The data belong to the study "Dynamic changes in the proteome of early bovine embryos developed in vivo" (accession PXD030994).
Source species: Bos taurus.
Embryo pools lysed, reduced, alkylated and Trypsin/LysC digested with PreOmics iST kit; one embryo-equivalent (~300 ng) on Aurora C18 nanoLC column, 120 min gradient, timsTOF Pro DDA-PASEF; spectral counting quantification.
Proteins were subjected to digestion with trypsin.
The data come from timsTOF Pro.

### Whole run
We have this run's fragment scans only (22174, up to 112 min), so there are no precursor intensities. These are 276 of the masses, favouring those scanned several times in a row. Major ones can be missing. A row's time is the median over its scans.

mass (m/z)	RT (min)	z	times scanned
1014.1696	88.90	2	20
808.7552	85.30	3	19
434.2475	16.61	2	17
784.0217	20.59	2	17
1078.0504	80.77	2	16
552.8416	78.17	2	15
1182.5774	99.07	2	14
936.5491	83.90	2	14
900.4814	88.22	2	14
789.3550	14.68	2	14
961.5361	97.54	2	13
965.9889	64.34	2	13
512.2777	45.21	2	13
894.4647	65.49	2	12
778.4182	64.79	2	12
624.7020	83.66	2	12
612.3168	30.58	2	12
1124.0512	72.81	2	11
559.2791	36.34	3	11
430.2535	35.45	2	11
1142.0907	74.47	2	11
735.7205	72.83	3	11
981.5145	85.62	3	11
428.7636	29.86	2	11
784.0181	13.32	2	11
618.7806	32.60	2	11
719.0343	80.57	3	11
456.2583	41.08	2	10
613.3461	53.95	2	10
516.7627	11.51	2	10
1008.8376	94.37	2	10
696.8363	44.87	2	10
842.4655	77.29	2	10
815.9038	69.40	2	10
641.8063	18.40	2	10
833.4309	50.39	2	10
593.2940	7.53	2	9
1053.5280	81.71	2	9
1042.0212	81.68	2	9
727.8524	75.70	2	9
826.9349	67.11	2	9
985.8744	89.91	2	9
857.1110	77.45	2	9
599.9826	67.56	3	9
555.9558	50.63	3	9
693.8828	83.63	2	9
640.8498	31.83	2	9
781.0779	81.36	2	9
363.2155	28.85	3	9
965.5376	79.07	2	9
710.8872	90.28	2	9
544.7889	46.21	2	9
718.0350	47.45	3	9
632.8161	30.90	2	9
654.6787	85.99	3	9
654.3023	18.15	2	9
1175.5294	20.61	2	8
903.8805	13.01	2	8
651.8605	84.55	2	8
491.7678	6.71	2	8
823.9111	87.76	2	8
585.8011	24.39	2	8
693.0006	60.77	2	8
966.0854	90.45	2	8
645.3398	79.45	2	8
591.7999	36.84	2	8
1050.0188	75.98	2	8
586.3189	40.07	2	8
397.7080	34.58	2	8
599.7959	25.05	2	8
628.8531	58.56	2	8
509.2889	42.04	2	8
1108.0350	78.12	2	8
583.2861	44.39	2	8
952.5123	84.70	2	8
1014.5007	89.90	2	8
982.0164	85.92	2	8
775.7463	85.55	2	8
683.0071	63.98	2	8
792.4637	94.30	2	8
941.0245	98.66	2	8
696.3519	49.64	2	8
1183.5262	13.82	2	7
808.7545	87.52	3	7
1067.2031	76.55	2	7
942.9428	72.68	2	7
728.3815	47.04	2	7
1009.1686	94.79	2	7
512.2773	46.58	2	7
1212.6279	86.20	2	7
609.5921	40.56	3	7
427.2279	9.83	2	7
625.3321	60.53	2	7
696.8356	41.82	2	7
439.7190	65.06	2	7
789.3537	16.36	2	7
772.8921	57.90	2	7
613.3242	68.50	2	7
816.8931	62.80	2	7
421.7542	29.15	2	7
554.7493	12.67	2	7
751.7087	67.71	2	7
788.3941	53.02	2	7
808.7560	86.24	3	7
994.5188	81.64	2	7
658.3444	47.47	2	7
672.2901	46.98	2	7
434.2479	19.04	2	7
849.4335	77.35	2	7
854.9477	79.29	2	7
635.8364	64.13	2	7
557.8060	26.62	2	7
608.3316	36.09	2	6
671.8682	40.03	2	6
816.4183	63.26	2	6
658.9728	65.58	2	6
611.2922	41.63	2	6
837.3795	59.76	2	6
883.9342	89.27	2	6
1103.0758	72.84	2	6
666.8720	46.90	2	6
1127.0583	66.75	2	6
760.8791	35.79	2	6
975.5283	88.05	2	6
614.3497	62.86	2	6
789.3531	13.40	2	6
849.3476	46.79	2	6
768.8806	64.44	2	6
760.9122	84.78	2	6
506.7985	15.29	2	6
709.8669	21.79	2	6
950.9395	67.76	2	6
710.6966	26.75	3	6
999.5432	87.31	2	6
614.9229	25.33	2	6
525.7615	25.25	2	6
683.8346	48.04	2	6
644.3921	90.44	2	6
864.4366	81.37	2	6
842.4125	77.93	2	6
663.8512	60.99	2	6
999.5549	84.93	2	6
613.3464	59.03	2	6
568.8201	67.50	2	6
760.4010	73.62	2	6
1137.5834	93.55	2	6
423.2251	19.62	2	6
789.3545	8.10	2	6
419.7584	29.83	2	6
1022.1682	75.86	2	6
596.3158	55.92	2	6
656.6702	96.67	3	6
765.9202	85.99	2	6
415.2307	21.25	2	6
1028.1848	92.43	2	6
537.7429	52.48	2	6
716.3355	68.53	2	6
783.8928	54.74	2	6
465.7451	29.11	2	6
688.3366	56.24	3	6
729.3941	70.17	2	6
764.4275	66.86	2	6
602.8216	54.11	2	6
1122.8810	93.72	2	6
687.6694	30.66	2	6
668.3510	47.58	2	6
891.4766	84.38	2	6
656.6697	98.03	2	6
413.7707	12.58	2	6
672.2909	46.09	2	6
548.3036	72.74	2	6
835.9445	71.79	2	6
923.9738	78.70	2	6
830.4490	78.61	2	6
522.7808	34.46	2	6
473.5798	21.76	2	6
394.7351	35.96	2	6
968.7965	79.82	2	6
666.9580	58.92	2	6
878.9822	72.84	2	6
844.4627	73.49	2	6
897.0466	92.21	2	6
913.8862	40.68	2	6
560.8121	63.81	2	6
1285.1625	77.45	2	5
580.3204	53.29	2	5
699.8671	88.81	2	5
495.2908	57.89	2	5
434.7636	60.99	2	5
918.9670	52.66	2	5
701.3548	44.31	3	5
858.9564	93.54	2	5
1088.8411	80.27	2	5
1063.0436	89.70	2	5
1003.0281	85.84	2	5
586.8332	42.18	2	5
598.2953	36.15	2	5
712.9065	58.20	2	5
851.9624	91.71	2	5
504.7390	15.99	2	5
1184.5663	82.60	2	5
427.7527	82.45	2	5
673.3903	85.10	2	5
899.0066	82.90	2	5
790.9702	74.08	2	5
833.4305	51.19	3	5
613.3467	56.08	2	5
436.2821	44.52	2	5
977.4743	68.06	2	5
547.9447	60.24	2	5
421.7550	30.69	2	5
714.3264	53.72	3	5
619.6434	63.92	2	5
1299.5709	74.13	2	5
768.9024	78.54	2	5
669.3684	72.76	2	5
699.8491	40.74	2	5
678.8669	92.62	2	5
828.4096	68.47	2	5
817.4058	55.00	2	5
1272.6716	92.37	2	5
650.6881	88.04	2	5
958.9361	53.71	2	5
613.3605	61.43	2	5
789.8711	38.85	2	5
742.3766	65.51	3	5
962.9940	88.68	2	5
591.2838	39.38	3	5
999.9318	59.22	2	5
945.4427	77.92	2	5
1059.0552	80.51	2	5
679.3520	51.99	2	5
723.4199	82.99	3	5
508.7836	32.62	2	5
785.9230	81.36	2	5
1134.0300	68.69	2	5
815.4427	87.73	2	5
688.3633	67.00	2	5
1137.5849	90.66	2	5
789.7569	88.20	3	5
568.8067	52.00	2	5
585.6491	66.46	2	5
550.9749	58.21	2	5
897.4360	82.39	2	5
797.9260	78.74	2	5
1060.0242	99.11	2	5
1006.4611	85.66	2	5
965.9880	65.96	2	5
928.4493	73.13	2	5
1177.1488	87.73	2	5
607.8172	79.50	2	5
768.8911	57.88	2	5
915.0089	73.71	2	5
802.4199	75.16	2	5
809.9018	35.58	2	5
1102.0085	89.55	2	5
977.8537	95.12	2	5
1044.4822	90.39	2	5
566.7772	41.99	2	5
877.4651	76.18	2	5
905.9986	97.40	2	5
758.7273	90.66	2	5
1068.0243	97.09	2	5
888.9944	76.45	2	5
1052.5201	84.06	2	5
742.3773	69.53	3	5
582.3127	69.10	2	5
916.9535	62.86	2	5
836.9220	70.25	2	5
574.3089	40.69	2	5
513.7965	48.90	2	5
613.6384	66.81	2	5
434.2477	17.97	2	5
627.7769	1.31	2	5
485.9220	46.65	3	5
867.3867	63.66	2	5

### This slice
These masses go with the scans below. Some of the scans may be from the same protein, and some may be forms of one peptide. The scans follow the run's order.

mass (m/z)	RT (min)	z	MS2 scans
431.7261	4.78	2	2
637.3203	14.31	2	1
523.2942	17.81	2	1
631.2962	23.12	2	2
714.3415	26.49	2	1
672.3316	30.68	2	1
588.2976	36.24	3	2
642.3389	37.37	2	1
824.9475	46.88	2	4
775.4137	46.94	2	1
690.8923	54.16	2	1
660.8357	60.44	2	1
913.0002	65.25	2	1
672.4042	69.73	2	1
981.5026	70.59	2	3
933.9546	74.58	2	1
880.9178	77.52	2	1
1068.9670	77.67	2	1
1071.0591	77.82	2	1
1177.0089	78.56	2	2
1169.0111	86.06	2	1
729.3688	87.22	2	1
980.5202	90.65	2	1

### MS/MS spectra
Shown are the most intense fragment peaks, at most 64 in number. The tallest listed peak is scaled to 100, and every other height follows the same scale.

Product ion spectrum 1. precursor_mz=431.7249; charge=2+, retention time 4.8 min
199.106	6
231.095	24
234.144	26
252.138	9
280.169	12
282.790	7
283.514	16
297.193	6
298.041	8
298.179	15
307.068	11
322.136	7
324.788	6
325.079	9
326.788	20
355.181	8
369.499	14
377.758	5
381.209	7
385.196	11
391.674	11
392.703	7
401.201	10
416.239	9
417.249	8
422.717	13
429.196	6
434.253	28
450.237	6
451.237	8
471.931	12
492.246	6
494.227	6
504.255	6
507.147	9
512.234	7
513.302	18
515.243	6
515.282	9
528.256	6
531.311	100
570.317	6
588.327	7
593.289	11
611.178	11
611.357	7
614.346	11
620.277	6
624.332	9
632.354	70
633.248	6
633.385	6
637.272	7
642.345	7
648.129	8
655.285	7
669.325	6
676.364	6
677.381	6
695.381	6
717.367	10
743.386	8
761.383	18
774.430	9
Ranking:
1. TETPTVSK (0.90)
From: Vesicle-associated membrane protein-associated protein B (VAPB, A2VDZ9)
Peak assignments: 531.311 -> y5 | 632.354 -> y6 | 434.253 -> y4 | 234.144 -> y2 | 231.095 -> b2 | 513.302 -> y5-H2O | 422.717 -> precursor-H2O^2 | 614.346 -> y6-H2O | 401.201 -> a4 | 743.386 -> y7-H2O | 381.209 -> y7^2 | 512.234 -> b5-H2O | 429.196 -> b4 | 199.106 -> internal TP

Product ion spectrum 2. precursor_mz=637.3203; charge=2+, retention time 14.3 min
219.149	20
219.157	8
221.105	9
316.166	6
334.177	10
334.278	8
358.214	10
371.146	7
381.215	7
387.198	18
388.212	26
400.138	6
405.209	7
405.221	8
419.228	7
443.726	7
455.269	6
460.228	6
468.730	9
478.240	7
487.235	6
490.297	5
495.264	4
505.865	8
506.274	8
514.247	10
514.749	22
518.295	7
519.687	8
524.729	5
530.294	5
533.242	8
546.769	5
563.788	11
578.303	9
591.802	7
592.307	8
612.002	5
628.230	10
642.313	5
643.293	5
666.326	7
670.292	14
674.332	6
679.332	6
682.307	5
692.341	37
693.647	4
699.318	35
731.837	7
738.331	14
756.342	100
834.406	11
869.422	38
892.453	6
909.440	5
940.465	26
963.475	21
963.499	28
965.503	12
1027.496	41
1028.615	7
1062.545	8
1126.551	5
Ranking:
1. FVSAIGGM[+15.9949]HPNK (0.99)
From: SCARB2 protein (SCARB2, A6QQP4)
Peak assignments: 756.342 -> y7 | 1027.496 -> y10 | 869.422 -> y8 | 692.341 -> y7-CH4SO | 699.318 -> y6 | 963.499 -> y10-CH4SO | 940.465 -> y9 | 219.149 -> a2 | 387.198 -> b4-H2O | 563.788 -> y11^2 | 514.247 -> y10^2 | 334.177 -> b3 | 358.214 -> y3 | 578.303 -> y5-CH4SO | 478.240 -> y4-NH3 | 405.209 -> b4 | 518.295 -> b5 | 316.166 -> b3-H2O | 1126.551 -> y11 | 682.307 -> y6-NH3 | 642.313 -> y5 | 490.297 -> a5 | 495.264 -> y4

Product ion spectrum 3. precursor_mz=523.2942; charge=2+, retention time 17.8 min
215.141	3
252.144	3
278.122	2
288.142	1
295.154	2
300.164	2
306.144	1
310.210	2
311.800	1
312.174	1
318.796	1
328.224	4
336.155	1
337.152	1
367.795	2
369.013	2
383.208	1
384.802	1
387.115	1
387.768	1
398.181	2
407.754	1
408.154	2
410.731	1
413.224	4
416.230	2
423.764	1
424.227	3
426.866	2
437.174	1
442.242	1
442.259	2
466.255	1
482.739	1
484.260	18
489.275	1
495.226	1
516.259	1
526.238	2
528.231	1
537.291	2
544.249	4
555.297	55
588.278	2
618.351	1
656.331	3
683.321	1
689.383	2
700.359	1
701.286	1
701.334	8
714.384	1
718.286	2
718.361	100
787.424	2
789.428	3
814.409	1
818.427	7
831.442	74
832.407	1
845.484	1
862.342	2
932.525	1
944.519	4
Ranking:
1. TLLYVGSHR (0.99)
From: E1A binding protein p400 (EP400, A0AAA9U053)
Peak assignments: 718.361 -> y6 | 831.442 -> y7 | 555.297 -> y5 | 701.334 -> y6-NH3 | 944.519 -> y8 | 328.224 -> b3 | 215.141 -> b2 | 537.291 -> y5-H2O | 295.154 -> y2-NH3 | 416.230 -> y7^2 | 310.210 -> b3-H2O | 312.174 -> y2 | 700.359 -> y6-H2O | 814.409 -> y7-NH3

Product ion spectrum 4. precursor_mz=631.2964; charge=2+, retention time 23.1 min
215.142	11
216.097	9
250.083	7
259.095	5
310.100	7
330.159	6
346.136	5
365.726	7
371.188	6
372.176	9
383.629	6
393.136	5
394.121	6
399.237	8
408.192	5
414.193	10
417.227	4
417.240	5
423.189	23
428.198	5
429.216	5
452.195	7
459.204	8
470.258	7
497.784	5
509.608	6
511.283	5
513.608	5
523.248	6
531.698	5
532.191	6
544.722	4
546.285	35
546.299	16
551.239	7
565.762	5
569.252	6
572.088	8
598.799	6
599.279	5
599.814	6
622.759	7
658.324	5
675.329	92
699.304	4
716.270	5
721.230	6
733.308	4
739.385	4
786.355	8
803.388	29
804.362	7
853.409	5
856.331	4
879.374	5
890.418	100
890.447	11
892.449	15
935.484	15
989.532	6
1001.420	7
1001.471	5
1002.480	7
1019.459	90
Ranking:
1. ELESQEEELR (0.99)
From: MICOS complex subunit MIC25 (CHCHD6, Q32L35)
Peak assignments: 890.418 -> y7 | 675.329 -> y5 | 1019.459 -> y8 | 546.285 -> y4 | 803.388 -> y6 | 215.142 -> a2 | 372.176 -> b3 | 216.097 -> internal SQ | 459.204 -> b4 | 399.237 -> y3-H2O | 786.355 -> y6-NH3 | 569.252 -> b5-H2O | 417.240 -> y3

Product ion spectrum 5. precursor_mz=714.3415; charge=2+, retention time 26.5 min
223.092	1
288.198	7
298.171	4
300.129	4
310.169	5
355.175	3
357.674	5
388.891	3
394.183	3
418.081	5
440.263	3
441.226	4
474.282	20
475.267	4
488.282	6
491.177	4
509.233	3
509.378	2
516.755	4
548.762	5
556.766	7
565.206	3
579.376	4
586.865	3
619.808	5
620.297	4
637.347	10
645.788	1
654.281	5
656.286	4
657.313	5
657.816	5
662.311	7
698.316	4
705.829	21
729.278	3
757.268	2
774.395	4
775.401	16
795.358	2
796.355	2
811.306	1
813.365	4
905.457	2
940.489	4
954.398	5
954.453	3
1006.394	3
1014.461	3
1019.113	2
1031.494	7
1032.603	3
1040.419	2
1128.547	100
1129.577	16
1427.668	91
Ranking:
1. NGQPQEHYWLR (0.99)
From: Aminopeptidase N (ANPEP, P79098)
Peak assignments: 1128.547 -> y8 | 1427.668 -> precursor | 705.829 -> precursor-NH3^2 | 474.282 -> y3 | 637.347 -> y4 | 1031.494 -> y7 | 288.198 -> y2 | 654.281 -> b6 | 954.398 -> b8 | 657.816 -> y10^2 M+1 | 619.808 -> y9-H2O^2 | 657.313 -> y10^2 | 774.395 -> y5 | 620.297 -> y9-NH3^2 | 300.129 -> b3 | 1014.461 -> y7-NH3

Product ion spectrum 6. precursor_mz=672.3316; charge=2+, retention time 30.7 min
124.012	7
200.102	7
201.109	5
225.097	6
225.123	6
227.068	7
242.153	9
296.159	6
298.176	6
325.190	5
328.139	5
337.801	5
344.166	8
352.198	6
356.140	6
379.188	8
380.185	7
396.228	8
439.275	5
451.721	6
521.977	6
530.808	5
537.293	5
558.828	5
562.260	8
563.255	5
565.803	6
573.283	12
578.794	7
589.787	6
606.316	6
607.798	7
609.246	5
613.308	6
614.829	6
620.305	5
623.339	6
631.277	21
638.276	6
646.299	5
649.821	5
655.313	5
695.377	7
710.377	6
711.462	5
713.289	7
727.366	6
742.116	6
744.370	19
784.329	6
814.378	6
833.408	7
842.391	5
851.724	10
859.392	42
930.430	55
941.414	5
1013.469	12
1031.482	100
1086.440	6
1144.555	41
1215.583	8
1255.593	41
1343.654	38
Ranking:
1. AQLTADLHSMEK (0.99)
From: TACC3 protein (TACC3, A6QL93)
Peak assignments: 1031.482 -> y9 | 930.430 -> y8 | 859.392 -> y7 | 1144.555 -> y10 | 1255.593 -> y11-NH3 | 1343.654 -> precursor | 631.277 -> y5 | 744.370 -> y6 | 1013.469 -> y9-H2O | 396.228 -> b4-H2O | 695.377 -> b7-H2O | 200.102 -> b2 | 833.408 -> b8-NH3 | 296.159 -> b3-NH3 | 225.097 -> internal HS

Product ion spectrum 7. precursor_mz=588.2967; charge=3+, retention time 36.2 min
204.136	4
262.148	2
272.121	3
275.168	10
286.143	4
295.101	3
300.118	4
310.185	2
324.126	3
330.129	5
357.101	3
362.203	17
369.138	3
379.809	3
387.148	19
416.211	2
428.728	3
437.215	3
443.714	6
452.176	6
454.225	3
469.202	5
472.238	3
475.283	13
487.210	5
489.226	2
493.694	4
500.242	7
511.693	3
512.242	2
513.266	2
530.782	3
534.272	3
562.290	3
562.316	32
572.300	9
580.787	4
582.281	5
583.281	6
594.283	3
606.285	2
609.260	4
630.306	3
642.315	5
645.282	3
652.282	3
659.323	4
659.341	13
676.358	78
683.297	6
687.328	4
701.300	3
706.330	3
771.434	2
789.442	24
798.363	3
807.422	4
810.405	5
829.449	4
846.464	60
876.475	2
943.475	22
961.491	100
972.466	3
Ranking: unknown

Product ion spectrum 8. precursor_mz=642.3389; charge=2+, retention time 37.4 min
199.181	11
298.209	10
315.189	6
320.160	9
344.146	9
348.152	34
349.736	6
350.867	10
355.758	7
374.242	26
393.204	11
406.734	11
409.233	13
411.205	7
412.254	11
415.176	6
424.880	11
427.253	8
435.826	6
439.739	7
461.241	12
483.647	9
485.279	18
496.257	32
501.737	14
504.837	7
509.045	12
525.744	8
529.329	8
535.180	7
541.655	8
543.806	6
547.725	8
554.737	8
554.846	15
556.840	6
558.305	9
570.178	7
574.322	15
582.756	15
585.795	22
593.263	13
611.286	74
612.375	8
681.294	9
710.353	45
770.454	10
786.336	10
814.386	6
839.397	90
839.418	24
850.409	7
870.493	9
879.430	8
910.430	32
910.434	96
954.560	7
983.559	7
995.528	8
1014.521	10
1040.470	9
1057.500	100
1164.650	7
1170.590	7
Ranking:
1. ILFAEVDSHPR (0.99)
From: Vanin 2 (VNN2, F1N3U5)
Peak assignments: 1057.500 -> y9 | 910.434 -> y8 | 839.397 -> y7 | 611.286 -> y5 | 710.353 -> y6 | 348.152 -> internal FAE | 496.257 -> y4 | 374.242 -> b3 | 585.795 -> y10^2 | 574.322 -> b5 | 409.233 -> y3 | 199.181 -> a2 | 1040.470 -> y9-NH3 | 344.146 -> internal EVD | 1170.590 -> y10

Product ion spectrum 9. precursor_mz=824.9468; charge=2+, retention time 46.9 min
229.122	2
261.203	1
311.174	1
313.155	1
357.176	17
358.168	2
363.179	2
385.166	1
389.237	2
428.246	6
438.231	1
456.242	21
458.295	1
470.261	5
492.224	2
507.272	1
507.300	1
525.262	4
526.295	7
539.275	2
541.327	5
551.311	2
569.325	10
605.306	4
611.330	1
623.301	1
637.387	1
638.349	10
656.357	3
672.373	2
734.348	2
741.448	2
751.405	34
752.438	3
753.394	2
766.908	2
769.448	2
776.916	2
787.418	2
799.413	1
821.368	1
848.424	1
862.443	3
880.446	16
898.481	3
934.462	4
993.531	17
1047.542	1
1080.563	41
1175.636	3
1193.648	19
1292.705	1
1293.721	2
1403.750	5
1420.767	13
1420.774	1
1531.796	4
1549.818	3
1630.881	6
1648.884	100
Ranking:
1. VEQVLSLEPQHELK (0.99)
From: Vesicle-associated membrane protein-associated protein B (VAPB, A2VDZ9)
Peak assignments: 1648.884 -> precursor | 1080.563 -> y9 | 751.405 -> y6 | 456.242 -> b4 | 1193.648 -> y10 | 993.531 -> y8 | 357.176 -> b3 | 880.446 -> y7 | 569.325 -> b5 | 638.349 -> b6-H2O | 526.295 -> y4 | 428.246 -> a4 | 541.327 -> a5 | 1403.750 -> y12-NH3 | 470.261 -> internal EQVL | 1531.796 -> y13-H2O | 656.357 -> b6 | 898.481 -> b8 | 1549.818 -> y13 | 1175.636 -> y10-H2O | 862.443 -> y7-H2O | 551.311 -> b5-H2O | 389.237 -> y3 | 1292.705 -> y11 | 1420.774 -> y12 | 438.231 -> b4-H2O

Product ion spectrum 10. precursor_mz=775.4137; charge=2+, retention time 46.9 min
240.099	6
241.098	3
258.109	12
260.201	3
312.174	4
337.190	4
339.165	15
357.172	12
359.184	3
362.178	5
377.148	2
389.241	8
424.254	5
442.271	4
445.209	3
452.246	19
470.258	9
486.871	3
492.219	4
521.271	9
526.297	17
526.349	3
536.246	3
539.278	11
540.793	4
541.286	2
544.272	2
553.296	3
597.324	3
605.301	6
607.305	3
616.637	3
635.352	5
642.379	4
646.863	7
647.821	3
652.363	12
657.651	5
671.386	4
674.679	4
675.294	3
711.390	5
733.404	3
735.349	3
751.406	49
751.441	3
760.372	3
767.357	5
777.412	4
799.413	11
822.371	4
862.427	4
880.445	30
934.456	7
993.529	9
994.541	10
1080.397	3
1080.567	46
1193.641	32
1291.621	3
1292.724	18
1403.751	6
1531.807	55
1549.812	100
Compared with scan 9, the neutral mass is about 99.07 Da lighter. Shared peaks include that scan's y3, y4, y6, y7, y8, y9, y10 and y11. Moved by the same mass: that scan's b3 to 258.109 (b2 here), b4 to 357.172 (b3 here), b5 to 470.258 (b4 here), b8 to 799.413 (b7 here).
Ranking:
1. EQVLSLEPQHELK (0.99)
From: Vesicle-associated membrane protein-associated protein B (VAPB, A2VDZ9)
Peak assignments: 1549.812 -> precursor | 751.406 -> y6 | 1080.567 -> y9 | 1193.641 -> y10 | 880.445 -> y7 | 452.246 -> b4-H2O | 1292.724 -> y11 | 526.297 -> y4 | 339.165 -> b3-H2O | 258.109 -> b2 | 357.172 -> b3 | 652.363 -> b6-H2O | 539.278 -> b5-H2O | 799.413 -> b7 | 994.541 -> y8 M+1 | 993.529 -> y8 | 470.258 -> b4 | 389.241 -> y3 | 646.863 -> y11^2 | 1403.751 -> y12-NH3 | 605.301 -> internal PQHEL | 240.099 -> b2-H2O | 492.219 -> internal EPQH | 862.427 -> y7-H2O | 540.793 -> y9^2 | 597.324 -> y10^2 | 733.404 -> y6-H2O | 260.201 -> y2

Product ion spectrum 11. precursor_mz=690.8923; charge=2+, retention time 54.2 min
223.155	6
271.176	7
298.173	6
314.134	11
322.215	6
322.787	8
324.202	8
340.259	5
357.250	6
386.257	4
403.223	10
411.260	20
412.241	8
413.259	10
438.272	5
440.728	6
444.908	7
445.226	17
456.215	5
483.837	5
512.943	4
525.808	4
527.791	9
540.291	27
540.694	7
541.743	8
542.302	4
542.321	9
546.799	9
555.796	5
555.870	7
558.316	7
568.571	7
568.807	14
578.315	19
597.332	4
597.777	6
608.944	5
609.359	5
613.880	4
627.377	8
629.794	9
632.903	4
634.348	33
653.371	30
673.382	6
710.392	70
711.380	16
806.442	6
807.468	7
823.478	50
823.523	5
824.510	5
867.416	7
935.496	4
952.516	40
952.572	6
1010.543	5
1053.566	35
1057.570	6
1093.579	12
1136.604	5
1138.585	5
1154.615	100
Ranking:
1. ILTTEIGLHDLR (0.99)
From: Multidrug resistance-associated protein 4 (LOC515333, G3MW12)
Peak assignments: 1154.615 -> y10 | 710.392 -> y6 | 823.478 -> y7 | 952.516 -> y8 | 1053.566 -> y9 | 634.348 -> y11^2 | 653.371 -> y5 | 540.291 -> y4 | 411.260 -> b4-H2O | 445.226 -> internal LTTE | 568.807 -> y10-H2O^2 | 1093.579 -> b10 | 403.223 -> y3 | 412.241 -> y7^2 | 558.316 -> b5 | 271.176 -> y2-NH3 | 806.442 -> y7-NH3 | 1136.604 -> y10-H2O | 935.496 -> y8-NH3

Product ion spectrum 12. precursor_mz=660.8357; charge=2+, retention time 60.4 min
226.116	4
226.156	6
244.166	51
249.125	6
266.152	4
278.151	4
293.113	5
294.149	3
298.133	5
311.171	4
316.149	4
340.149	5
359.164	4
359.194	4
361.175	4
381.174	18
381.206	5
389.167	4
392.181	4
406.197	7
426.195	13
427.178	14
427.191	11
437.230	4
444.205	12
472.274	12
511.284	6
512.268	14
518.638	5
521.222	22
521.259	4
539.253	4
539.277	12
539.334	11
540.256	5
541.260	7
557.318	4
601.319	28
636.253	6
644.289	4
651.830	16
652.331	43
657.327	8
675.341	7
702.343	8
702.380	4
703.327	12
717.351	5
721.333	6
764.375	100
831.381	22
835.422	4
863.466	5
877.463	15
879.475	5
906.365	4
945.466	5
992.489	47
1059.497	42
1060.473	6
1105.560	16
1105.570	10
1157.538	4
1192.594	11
Ranking:
1. QSLDIYELDPK (0.99)
From: Acid ceramidase (ASAH1, Q17QB3)
Peak assignments: 764.375 -> y6 | 244.166 -> y2 | 992.489 -> y8 | 652.331 -> precursor-NH3^2 | 1059.497 -> b9-H2O | 601.319 -> y5 | 521.222 -> internal DIYE | 831.381 -> b7-H2O | 651.830 -> precursor-H2O^2 | 877.463 -> y7 | 427.178 -> b4-NH3 | 426.195 -> b4-H2O | 472.274 -> y4 | 703.327 -> b6-NH3 | 444.205 -> b4 | 539.277 -> b5-H2O | 1192.594 -> y10 | 1105.570 -> y9 | 702.343 -> b6-H2O | 406.197 -> internal IYE | 1060.473 -> b9-NH3 | 226.156 -> y2-H2O | 945.466 -> b8-NH3 | 293.113 -> internal YE | 540.256 -> b5-NH3 | 359.194 -> y3 | 316.149 -> internal SLD | 1157.538 -> b10-NH3 | 311.171 -> b3-H2O | 392.181 -> internal DIY

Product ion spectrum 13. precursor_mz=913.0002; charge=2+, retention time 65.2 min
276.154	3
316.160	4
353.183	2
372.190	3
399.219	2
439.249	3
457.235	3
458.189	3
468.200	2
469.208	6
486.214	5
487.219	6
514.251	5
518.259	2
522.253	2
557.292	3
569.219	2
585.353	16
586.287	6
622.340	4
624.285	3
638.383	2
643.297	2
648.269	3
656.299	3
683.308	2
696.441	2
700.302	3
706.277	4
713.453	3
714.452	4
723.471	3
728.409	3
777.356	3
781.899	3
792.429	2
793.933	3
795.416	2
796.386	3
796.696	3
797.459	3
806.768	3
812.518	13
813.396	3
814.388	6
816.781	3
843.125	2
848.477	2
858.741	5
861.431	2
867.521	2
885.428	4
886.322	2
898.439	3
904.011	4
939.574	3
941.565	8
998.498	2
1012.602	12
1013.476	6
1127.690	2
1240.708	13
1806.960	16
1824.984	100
Ranking:
1. ELQDVDLAEVKPLVEK (0.99)
From: Protein NDRG1 (NDRG1, Q3SYX0)
Peak assignments: 1824.984 -> precursor | 585.353 -> y5 | 1240.708 -> y11 | 812.518 -> y7 | 1012.602 -> y9 | 941.565 -> y8 | 1013.476 -> b9 | 486.214 -> b4 | 700.302 -> b6 | 458.189 -> internal QDVD | 813.396 -> b7 | 713.453 -> y6 | 276.154 -> y2 | 848.477 -> y15^2 | 353.183 -> b3-H2O | 468.200 -> b4-H2O

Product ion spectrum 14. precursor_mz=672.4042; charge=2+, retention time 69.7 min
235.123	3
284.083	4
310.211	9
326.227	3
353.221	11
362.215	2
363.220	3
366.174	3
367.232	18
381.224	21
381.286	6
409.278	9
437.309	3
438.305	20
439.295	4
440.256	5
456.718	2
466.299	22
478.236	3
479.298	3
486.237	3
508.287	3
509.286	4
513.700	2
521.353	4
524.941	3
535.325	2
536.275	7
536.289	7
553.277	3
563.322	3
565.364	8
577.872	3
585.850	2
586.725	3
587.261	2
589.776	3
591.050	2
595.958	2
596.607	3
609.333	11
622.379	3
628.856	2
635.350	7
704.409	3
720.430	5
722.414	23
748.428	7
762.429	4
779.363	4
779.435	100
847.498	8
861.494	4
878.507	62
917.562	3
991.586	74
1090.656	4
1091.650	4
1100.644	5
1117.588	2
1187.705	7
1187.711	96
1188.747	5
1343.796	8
Ranking:
1. GVPVLVGLLDHPK (0.99)
From: Catenin delta 1 (CTNND1, A0ABI0NUK1)
Peak assignments: 779.435 -> y7 | 1187.711 -> y11 | 991.586 -> y9 | 878.507 -> y8 | 722.414 -> y6 | 466.299 -> b5 | 381.224 -> y3 | 438.305 -> a5 | 353.221 -> b4 | 609.333 -> y5 | 310.211 -> internal PVL | 409.278 -> internal VPVL | 1343.796 -> precursor | 565.364 -> b6 | 1100.644 -> b11 | 1091.650 -> y10 M+1 | 1090.656 -> y10 | 704.409 -> y6-H2O | 366.174 -> internal LDH | 622.379 -> b7 | 478.236 -> y4-H2O | 585.850 -> y11-NH3^2

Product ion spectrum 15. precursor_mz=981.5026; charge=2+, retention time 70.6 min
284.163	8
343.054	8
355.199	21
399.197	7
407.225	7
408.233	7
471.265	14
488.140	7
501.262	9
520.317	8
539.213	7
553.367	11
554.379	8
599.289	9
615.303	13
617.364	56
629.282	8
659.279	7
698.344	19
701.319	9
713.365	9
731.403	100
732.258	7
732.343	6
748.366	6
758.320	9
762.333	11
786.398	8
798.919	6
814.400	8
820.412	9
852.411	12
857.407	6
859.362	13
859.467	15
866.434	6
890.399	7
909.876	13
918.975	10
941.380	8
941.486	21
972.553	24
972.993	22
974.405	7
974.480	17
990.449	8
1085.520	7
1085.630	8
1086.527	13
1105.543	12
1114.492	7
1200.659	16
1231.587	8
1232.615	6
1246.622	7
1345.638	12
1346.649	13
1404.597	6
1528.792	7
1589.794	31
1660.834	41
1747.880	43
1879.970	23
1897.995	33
Ranking:
1. TISAQNM[+15.9949]DILQNPLM[+15.9949]IK (0.99)
From: Alpha-N-acetylgalactosaminidase (NAGA, Q58DH9)
Peak assignments: 731.403 -> y6 | 617.364 -> y5 | 1747.880 -> y15 | 1660.834 -> y14 | 1589.794 -> y13 | 972.553 -> y8 | 972.993 -> precursor-NH3^2 | 355.199 -> b4-H2O | 698.344 -> b7-CH4SO | 1200.659 -> y10 | 859.467 -> y7 | 615.303 -> b6 | 1086.527 -> b10-NH3 | 859.362 -> b8-H2O | 1346.649 -> b12 M+1 | 1345.638 -> b12 | 553.367 -> y5-CH4SO | 762.333 -> b7 | 501.262 -> b5 | 1085.630 -> y9 | 520.317 -> y4 | 1231.587 -> b11 | 990.449 -> b9 | 284.163 -> b3-H2O | 786.398 -> y13-H2O^2 | 407.225 -> y3 | 1085.520 -> b10-H2O

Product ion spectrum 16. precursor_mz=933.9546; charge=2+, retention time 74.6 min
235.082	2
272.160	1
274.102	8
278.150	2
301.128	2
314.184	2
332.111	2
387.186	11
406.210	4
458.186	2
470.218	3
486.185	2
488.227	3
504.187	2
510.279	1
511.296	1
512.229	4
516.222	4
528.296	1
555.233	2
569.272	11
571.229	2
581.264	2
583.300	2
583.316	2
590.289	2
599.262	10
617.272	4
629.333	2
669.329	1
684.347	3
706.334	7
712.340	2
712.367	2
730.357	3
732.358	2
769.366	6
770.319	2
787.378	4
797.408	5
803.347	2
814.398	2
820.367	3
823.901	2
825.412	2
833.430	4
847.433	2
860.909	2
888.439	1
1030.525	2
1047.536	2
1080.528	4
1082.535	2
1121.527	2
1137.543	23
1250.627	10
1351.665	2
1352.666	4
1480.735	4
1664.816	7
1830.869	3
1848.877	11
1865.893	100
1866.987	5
Ranking:
1. SDALETLGFLNHYQMK (0.99)
From: Heterogeneous nuclear ribonucleoprotein L (HNRNPL, A0AAA9T365)
Peak assignments: 1137.543 -> y9 | 569.272 -> y4 | 387.186 -> b4 | 1250.627 -> y10 | 599.262 -> b6-H2O | 274.102 -> b3 | 706.334 -> y5 | 1664.816 -> y14 | 769.366 -> b8-H2O | 797.408 -> y13^2 | 617.272 -> b6 | 1080.528 -> y8 | 406.210 -> y3 | 516.222 -> b5 | 787.378 -> b8 | 1480.735 -> y12 | 820.367 -> y6 | 730.357 -> b7 | 712.340 -> b7-H2O | 1047.536 -> b10 | 860.909 -> b15^2 | 278.150 -> y2 | 732.358 -> y12-NH3^2 | 803.347 -> y6-NH3 | 301.128 -> internal HY | 823.901 -> y14-H2O^2 | 1351.665 -> y11 | 272.160 -> internal TLG

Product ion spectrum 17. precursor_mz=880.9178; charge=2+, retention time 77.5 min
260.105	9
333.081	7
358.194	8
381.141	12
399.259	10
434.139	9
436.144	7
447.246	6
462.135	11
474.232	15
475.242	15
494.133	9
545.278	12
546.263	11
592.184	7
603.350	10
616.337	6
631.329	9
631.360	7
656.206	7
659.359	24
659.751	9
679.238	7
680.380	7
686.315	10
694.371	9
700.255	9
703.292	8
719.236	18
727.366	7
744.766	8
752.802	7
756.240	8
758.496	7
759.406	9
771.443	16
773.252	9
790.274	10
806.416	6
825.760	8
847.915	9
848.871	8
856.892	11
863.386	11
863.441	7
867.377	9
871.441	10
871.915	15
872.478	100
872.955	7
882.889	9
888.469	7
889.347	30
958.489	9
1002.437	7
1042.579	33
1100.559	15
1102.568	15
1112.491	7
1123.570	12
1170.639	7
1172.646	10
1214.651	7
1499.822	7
Ranking:
1. C[+57.0215]DWEQAVLQDELVR (0.99)
From: MICOS complex subunit MIC25 (CHCHD6, Q32L35)
Peak assignments: 872.478 -> y7 | 1042.579 -> y9 | 889.347 -> b7 | 719.236 -> b5 | 871.915 -> precursor-H2O^2 | 462.135 -> b3 | 790.274 -> b6 | 434.139 -> a3 | 773.252 -> b6-NH3 | 759.406 -> y6 | 631.329 -> y5 | 1002.437 -> b8 | 1112.491 -> b9-H2O | 1170.639 -> y10

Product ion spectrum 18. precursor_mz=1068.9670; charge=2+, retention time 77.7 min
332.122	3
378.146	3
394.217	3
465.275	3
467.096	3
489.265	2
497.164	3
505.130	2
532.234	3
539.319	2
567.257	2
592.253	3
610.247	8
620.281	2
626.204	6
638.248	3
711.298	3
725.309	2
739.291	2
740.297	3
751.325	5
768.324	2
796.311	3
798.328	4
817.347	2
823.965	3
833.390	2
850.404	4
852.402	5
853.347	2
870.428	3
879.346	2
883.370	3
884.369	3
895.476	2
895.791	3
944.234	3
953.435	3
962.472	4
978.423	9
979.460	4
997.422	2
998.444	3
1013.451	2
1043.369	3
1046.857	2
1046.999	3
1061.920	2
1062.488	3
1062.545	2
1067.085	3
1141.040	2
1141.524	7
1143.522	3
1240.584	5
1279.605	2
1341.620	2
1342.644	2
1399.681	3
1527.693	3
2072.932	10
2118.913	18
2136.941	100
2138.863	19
Ranking:
1. IM[+15.9949]DSFEGTVYQVMEESQK (0.90)
From: TACC3 protein (TACC3, A6QL93)
Peak assignments: 2136.941 -> precursor | 978.423 -> b9-H2O | 610.247 -> b5 | 1141.524 -> y9 | 1240.584 -> y10 | 751.325 -> y6 | 850.404 -> y7 | 796.311 -> b7 | 711.298 -> a6 | 592.253 -> b5-H2O | 1527.693 -> y13 | 879.346 -> b8-H2O | 739.291 -> b6 | 1341.620 -> y11 | 620.281 -> y5

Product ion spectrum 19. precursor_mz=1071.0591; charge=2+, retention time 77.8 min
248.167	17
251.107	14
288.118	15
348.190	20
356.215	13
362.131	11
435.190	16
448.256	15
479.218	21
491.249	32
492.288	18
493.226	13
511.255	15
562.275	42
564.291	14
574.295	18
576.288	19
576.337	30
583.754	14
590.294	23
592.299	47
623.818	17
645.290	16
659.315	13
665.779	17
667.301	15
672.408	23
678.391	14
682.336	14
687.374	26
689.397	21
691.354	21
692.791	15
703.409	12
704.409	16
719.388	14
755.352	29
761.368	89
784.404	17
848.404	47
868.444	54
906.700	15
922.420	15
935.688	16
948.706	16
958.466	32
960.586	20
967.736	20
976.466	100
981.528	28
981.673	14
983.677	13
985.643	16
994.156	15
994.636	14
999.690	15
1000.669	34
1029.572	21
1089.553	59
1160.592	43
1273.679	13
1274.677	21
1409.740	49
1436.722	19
Ranking:
1. IIEYSVYLAIQSAQAGGETK (0.99)
From: Host cell factor 1 (HCFC1, E1BGF3)
Peak assignments: 976.466 -> y10 | 761.368 -> y8 | 1089.553 -> y11 | 868.444 -> b7 | 848.404 -> y9 | 1160.592 -> y12 | 562.275 -> y6 | 958.466 -> y10-H2O | 491.249 -> y5 | 981.528 -> b8 | 687.374 -> b6-H2O | 348.190 -> internal YLA | 1436.722 -> y14 | 288.118 -> internal GET | 356.215 -> b3 | 493.226 -> internal IEYS | 1273.679 -> y13

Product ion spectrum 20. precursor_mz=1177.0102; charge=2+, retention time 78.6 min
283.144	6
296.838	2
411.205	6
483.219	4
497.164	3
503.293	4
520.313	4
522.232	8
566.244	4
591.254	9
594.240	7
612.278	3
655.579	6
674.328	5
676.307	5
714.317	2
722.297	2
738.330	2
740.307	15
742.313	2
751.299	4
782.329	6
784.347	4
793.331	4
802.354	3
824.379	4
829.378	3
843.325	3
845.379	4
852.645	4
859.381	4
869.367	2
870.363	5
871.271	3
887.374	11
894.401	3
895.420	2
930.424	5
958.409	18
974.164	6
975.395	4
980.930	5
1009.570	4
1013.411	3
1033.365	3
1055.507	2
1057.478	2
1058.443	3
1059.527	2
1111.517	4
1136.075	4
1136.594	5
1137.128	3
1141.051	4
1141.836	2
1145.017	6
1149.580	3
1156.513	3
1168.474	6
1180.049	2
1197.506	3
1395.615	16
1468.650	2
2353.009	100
Ranking:
1. FM[+15.9949]VQSMFAPTDTSDM[+15.9949]EAVWK (0.90)
From: Vesicle-associated membrane protein-associated protein B (VAPB, A2VDZ9)
Peak assignments: 2353.009 -> precursor | 958.409 -> b8 | 1395.615 -> y12 | 740.307 -> b6 | 887.374 -> b7 | 591.254 -> b5-H2O | 522.232 -> b4 | 676.307 -> b6-CH4SO | 503.293 -> y4 | 859.381 -> a7 | 894.401 -> y7 | 1197.506 -> y10 | 1156.513 -> b10 | 869.367 -> b7-H2O | 722.297 -> b6-H2O

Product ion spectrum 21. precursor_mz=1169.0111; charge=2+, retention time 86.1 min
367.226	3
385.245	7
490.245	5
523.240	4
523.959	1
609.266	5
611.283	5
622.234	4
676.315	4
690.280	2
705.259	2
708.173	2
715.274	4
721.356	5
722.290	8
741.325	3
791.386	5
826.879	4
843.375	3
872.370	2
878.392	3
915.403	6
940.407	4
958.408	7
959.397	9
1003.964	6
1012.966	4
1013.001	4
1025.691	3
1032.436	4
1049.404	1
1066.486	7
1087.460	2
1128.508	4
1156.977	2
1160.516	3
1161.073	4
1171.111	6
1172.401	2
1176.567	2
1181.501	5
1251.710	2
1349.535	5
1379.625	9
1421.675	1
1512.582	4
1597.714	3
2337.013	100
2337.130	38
Against scan 20, this peptide measures about 16.00 Da lighter. Recurring here: scan 20's b8. Shifted by that mass: scan 20's y7 to 878.392, y10 to 1181.501, y12 to 1379.625.
Ranking:
1. FM[+15.9949]VQSMFAPTDTSDMEAVWK (0.75)
2. FMVQSM[+15.9949]FAPTDTSDMEAVWK (0.10)
From: Vesicle-associated membrane protein-associated protein B (VAPB, A2VDZ9)
Peak assignments (best match): 2337.013 -> precursor | 1379.625 -> y12 | 722.290 -> b6-H2O | 958.408 -> b8 | 1066.486 -> y9 | 609.266 -> b5 | 1181.501 -> y10 | 1012.966 -> y18-H2O^2 | 940.407 -> b8-H2O | 1160.516 -> precursor-NH3^2 | 1597.714 -> y14 | 878.392 -> y7

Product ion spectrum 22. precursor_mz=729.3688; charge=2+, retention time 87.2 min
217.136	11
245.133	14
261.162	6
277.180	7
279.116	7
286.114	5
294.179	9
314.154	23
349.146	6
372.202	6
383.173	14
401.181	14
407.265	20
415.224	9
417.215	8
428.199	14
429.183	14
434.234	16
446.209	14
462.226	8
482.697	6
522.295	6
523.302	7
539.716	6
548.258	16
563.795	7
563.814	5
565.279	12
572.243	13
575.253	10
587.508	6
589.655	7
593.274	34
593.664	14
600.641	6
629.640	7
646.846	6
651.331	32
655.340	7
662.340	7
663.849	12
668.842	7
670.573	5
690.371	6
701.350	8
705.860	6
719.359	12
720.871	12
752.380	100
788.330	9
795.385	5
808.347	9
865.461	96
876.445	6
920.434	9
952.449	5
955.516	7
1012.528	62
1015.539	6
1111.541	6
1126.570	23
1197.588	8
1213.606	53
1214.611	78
Ranking:
1. MLSNFLTEDLFK (0.99)
From: Aminopeptidase N (ANPEP, P79098)
Peak assignments: 752.380 -> y6 | 865.461 -> y7 | 1214.611 -> y10 M+1 | 1012.528 -> y8 | 1213.606 -> y10 | 593.274 -> b5 | 651.331 -> y5 | 1126.570 -> y9 | 314.154 -> b3-H2O | 407.265 -> y3 | 446.209 -> b4 | 428.199 -> b4-H2O | 429.183 -> b4-NH3 | 245.133 -> b2 | 663.849 -> y11^2 | 565.279 -> a5 | 720.871 -> precursor-NH3^2 | 217.136 -> a2 | 294.179 -> y2 | 563.795 -> y9^2 | 655.340 -> y11-NH3^2 | 522.295 -> y4

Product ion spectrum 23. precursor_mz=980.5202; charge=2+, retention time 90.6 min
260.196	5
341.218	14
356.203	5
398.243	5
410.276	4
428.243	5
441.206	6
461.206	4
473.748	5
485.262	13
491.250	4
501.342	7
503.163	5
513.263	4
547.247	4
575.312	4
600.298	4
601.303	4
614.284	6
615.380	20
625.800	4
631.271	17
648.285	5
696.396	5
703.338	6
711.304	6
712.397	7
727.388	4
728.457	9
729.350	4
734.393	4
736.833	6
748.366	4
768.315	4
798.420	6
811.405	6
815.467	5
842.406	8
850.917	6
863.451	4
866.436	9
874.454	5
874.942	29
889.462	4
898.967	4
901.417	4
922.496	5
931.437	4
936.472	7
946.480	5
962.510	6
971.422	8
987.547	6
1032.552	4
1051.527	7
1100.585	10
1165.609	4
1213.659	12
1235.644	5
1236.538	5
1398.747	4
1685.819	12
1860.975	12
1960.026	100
Ranking:
1. VLQGDSFLNEELNQLIK (0.99)
From: Nucleolar complex protein 3 homolog (NOC3L, A0A3Q1NA56)
Peak assignments: 1960.026 -> precursor | 615.380 -> y5 | 341.218 -> b3 | 485.262 -> y8-NH3^2 | 1213.659 -> y10 | 1860.975 -> y16 | 1100.585 -> y9 | 728.457 -> y6 | 501.342 -> y4 | 398.243 -> b4 | 874.454 -> y15^2 | 260.196 -> y2 | 729.350 -> b7-H2O | 513.263 -> b5 | 600.298 -> b6
Likely co-fragmented peptide: ELLELEALSTAVESTGTAK/2 at m/z 981.51, with 727.388 -> b6 | 798.420 -> b7 | 863.451 -> y9 | 1051.527 -> y11 | 1235.644 -> y13

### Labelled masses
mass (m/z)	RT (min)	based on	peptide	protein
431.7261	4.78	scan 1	TETPTVSK	VAPB
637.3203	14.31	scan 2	FVSAIGGM[+15.9949]HPNK	SCARB2
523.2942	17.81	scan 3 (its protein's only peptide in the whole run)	TLLYVGSHR	EP400 (rests on one peptide)
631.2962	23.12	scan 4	ELESQEEELR	CHCHD6
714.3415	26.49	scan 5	NGQPQEHYWLR	ANPEP
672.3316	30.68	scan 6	AQLTADLHSMEK	TACC3
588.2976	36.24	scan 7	unknown	-
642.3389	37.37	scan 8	ILFAEVDSHPR	VNN2
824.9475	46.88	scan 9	VEQVLSLEPQHELK	VAPB
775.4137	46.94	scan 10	EQVLSLEPQHELK	VAPB
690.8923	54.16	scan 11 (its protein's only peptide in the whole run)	ILTTEIGLHDLR	Multidrug resistance-associated protein 4 (G3MW12) (rests on one peptide)
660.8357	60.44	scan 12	QSLDIYELDPK	ASAH1
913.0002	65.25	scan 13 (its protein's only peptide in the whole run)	ELQDVDLAEVKPLVEK	NDRG1 (rests on one peptide)
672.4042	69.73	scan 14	GVPVLVGLLDHPK	CTNND1
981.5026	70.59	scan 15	TISAQNM[+15.9949]DILQNPLM[+15.9949]IK	NAGA
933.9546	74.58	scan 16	SDALETLGFLNHYQMK	HNRNPL
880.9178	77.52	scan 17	C[+57.0215]DWEQAVLQDELVR	CHCHD6
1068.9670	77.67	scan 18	IM[+15.9949]DSFEGTVYQVMEESQK	TACC3
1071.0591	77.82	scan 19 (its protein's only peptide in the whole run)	IIEYSVYLAIQSAQAGGETK	HCFC1 (rests on one peptide)
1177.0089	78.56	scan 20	FM[+15.9949]VQSMFAPTDTSDM[+15.9949]EAVWK	VAPB
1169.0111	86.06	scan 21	FM[+15.9949]VQSMFAPTDTSDMEAVWK (site uncertain)	VAPB
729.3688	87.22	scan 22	MLSNFLTEDLFK	ANPEP
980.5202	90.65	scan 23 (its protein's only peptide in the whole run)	VLQGDSFLNEELNQLIK	NOC3L (rests on one peptide)

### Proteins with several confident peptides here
- Scans 1, 9, 10, 20 and 21: 4 peptides of Vesicle-associated membrane protein-associated protein B (VAPB, A2VDZ9). These scans cover residues 4-17, 88-107 and 148-155 of its 243 residues.
- Scans 4 and 17: 2 peptides of MICOS complex subunit MIC25 (CHCHD6, Q32L35). These scans cover residues 91-104 and 141-150 of its 236 residues.
- Scans 5 and 22: 2 peptides of Aminopeptidase N (ANPEP, P79098). These scans cover residues 483-494 and 591-601 of its 965 residues.
- Scans 6 and 18: 2 peptides of TACC3 protein (TACC3, A6QL93). These scans cover residues 647-664 and 681-692 of its 810 residues.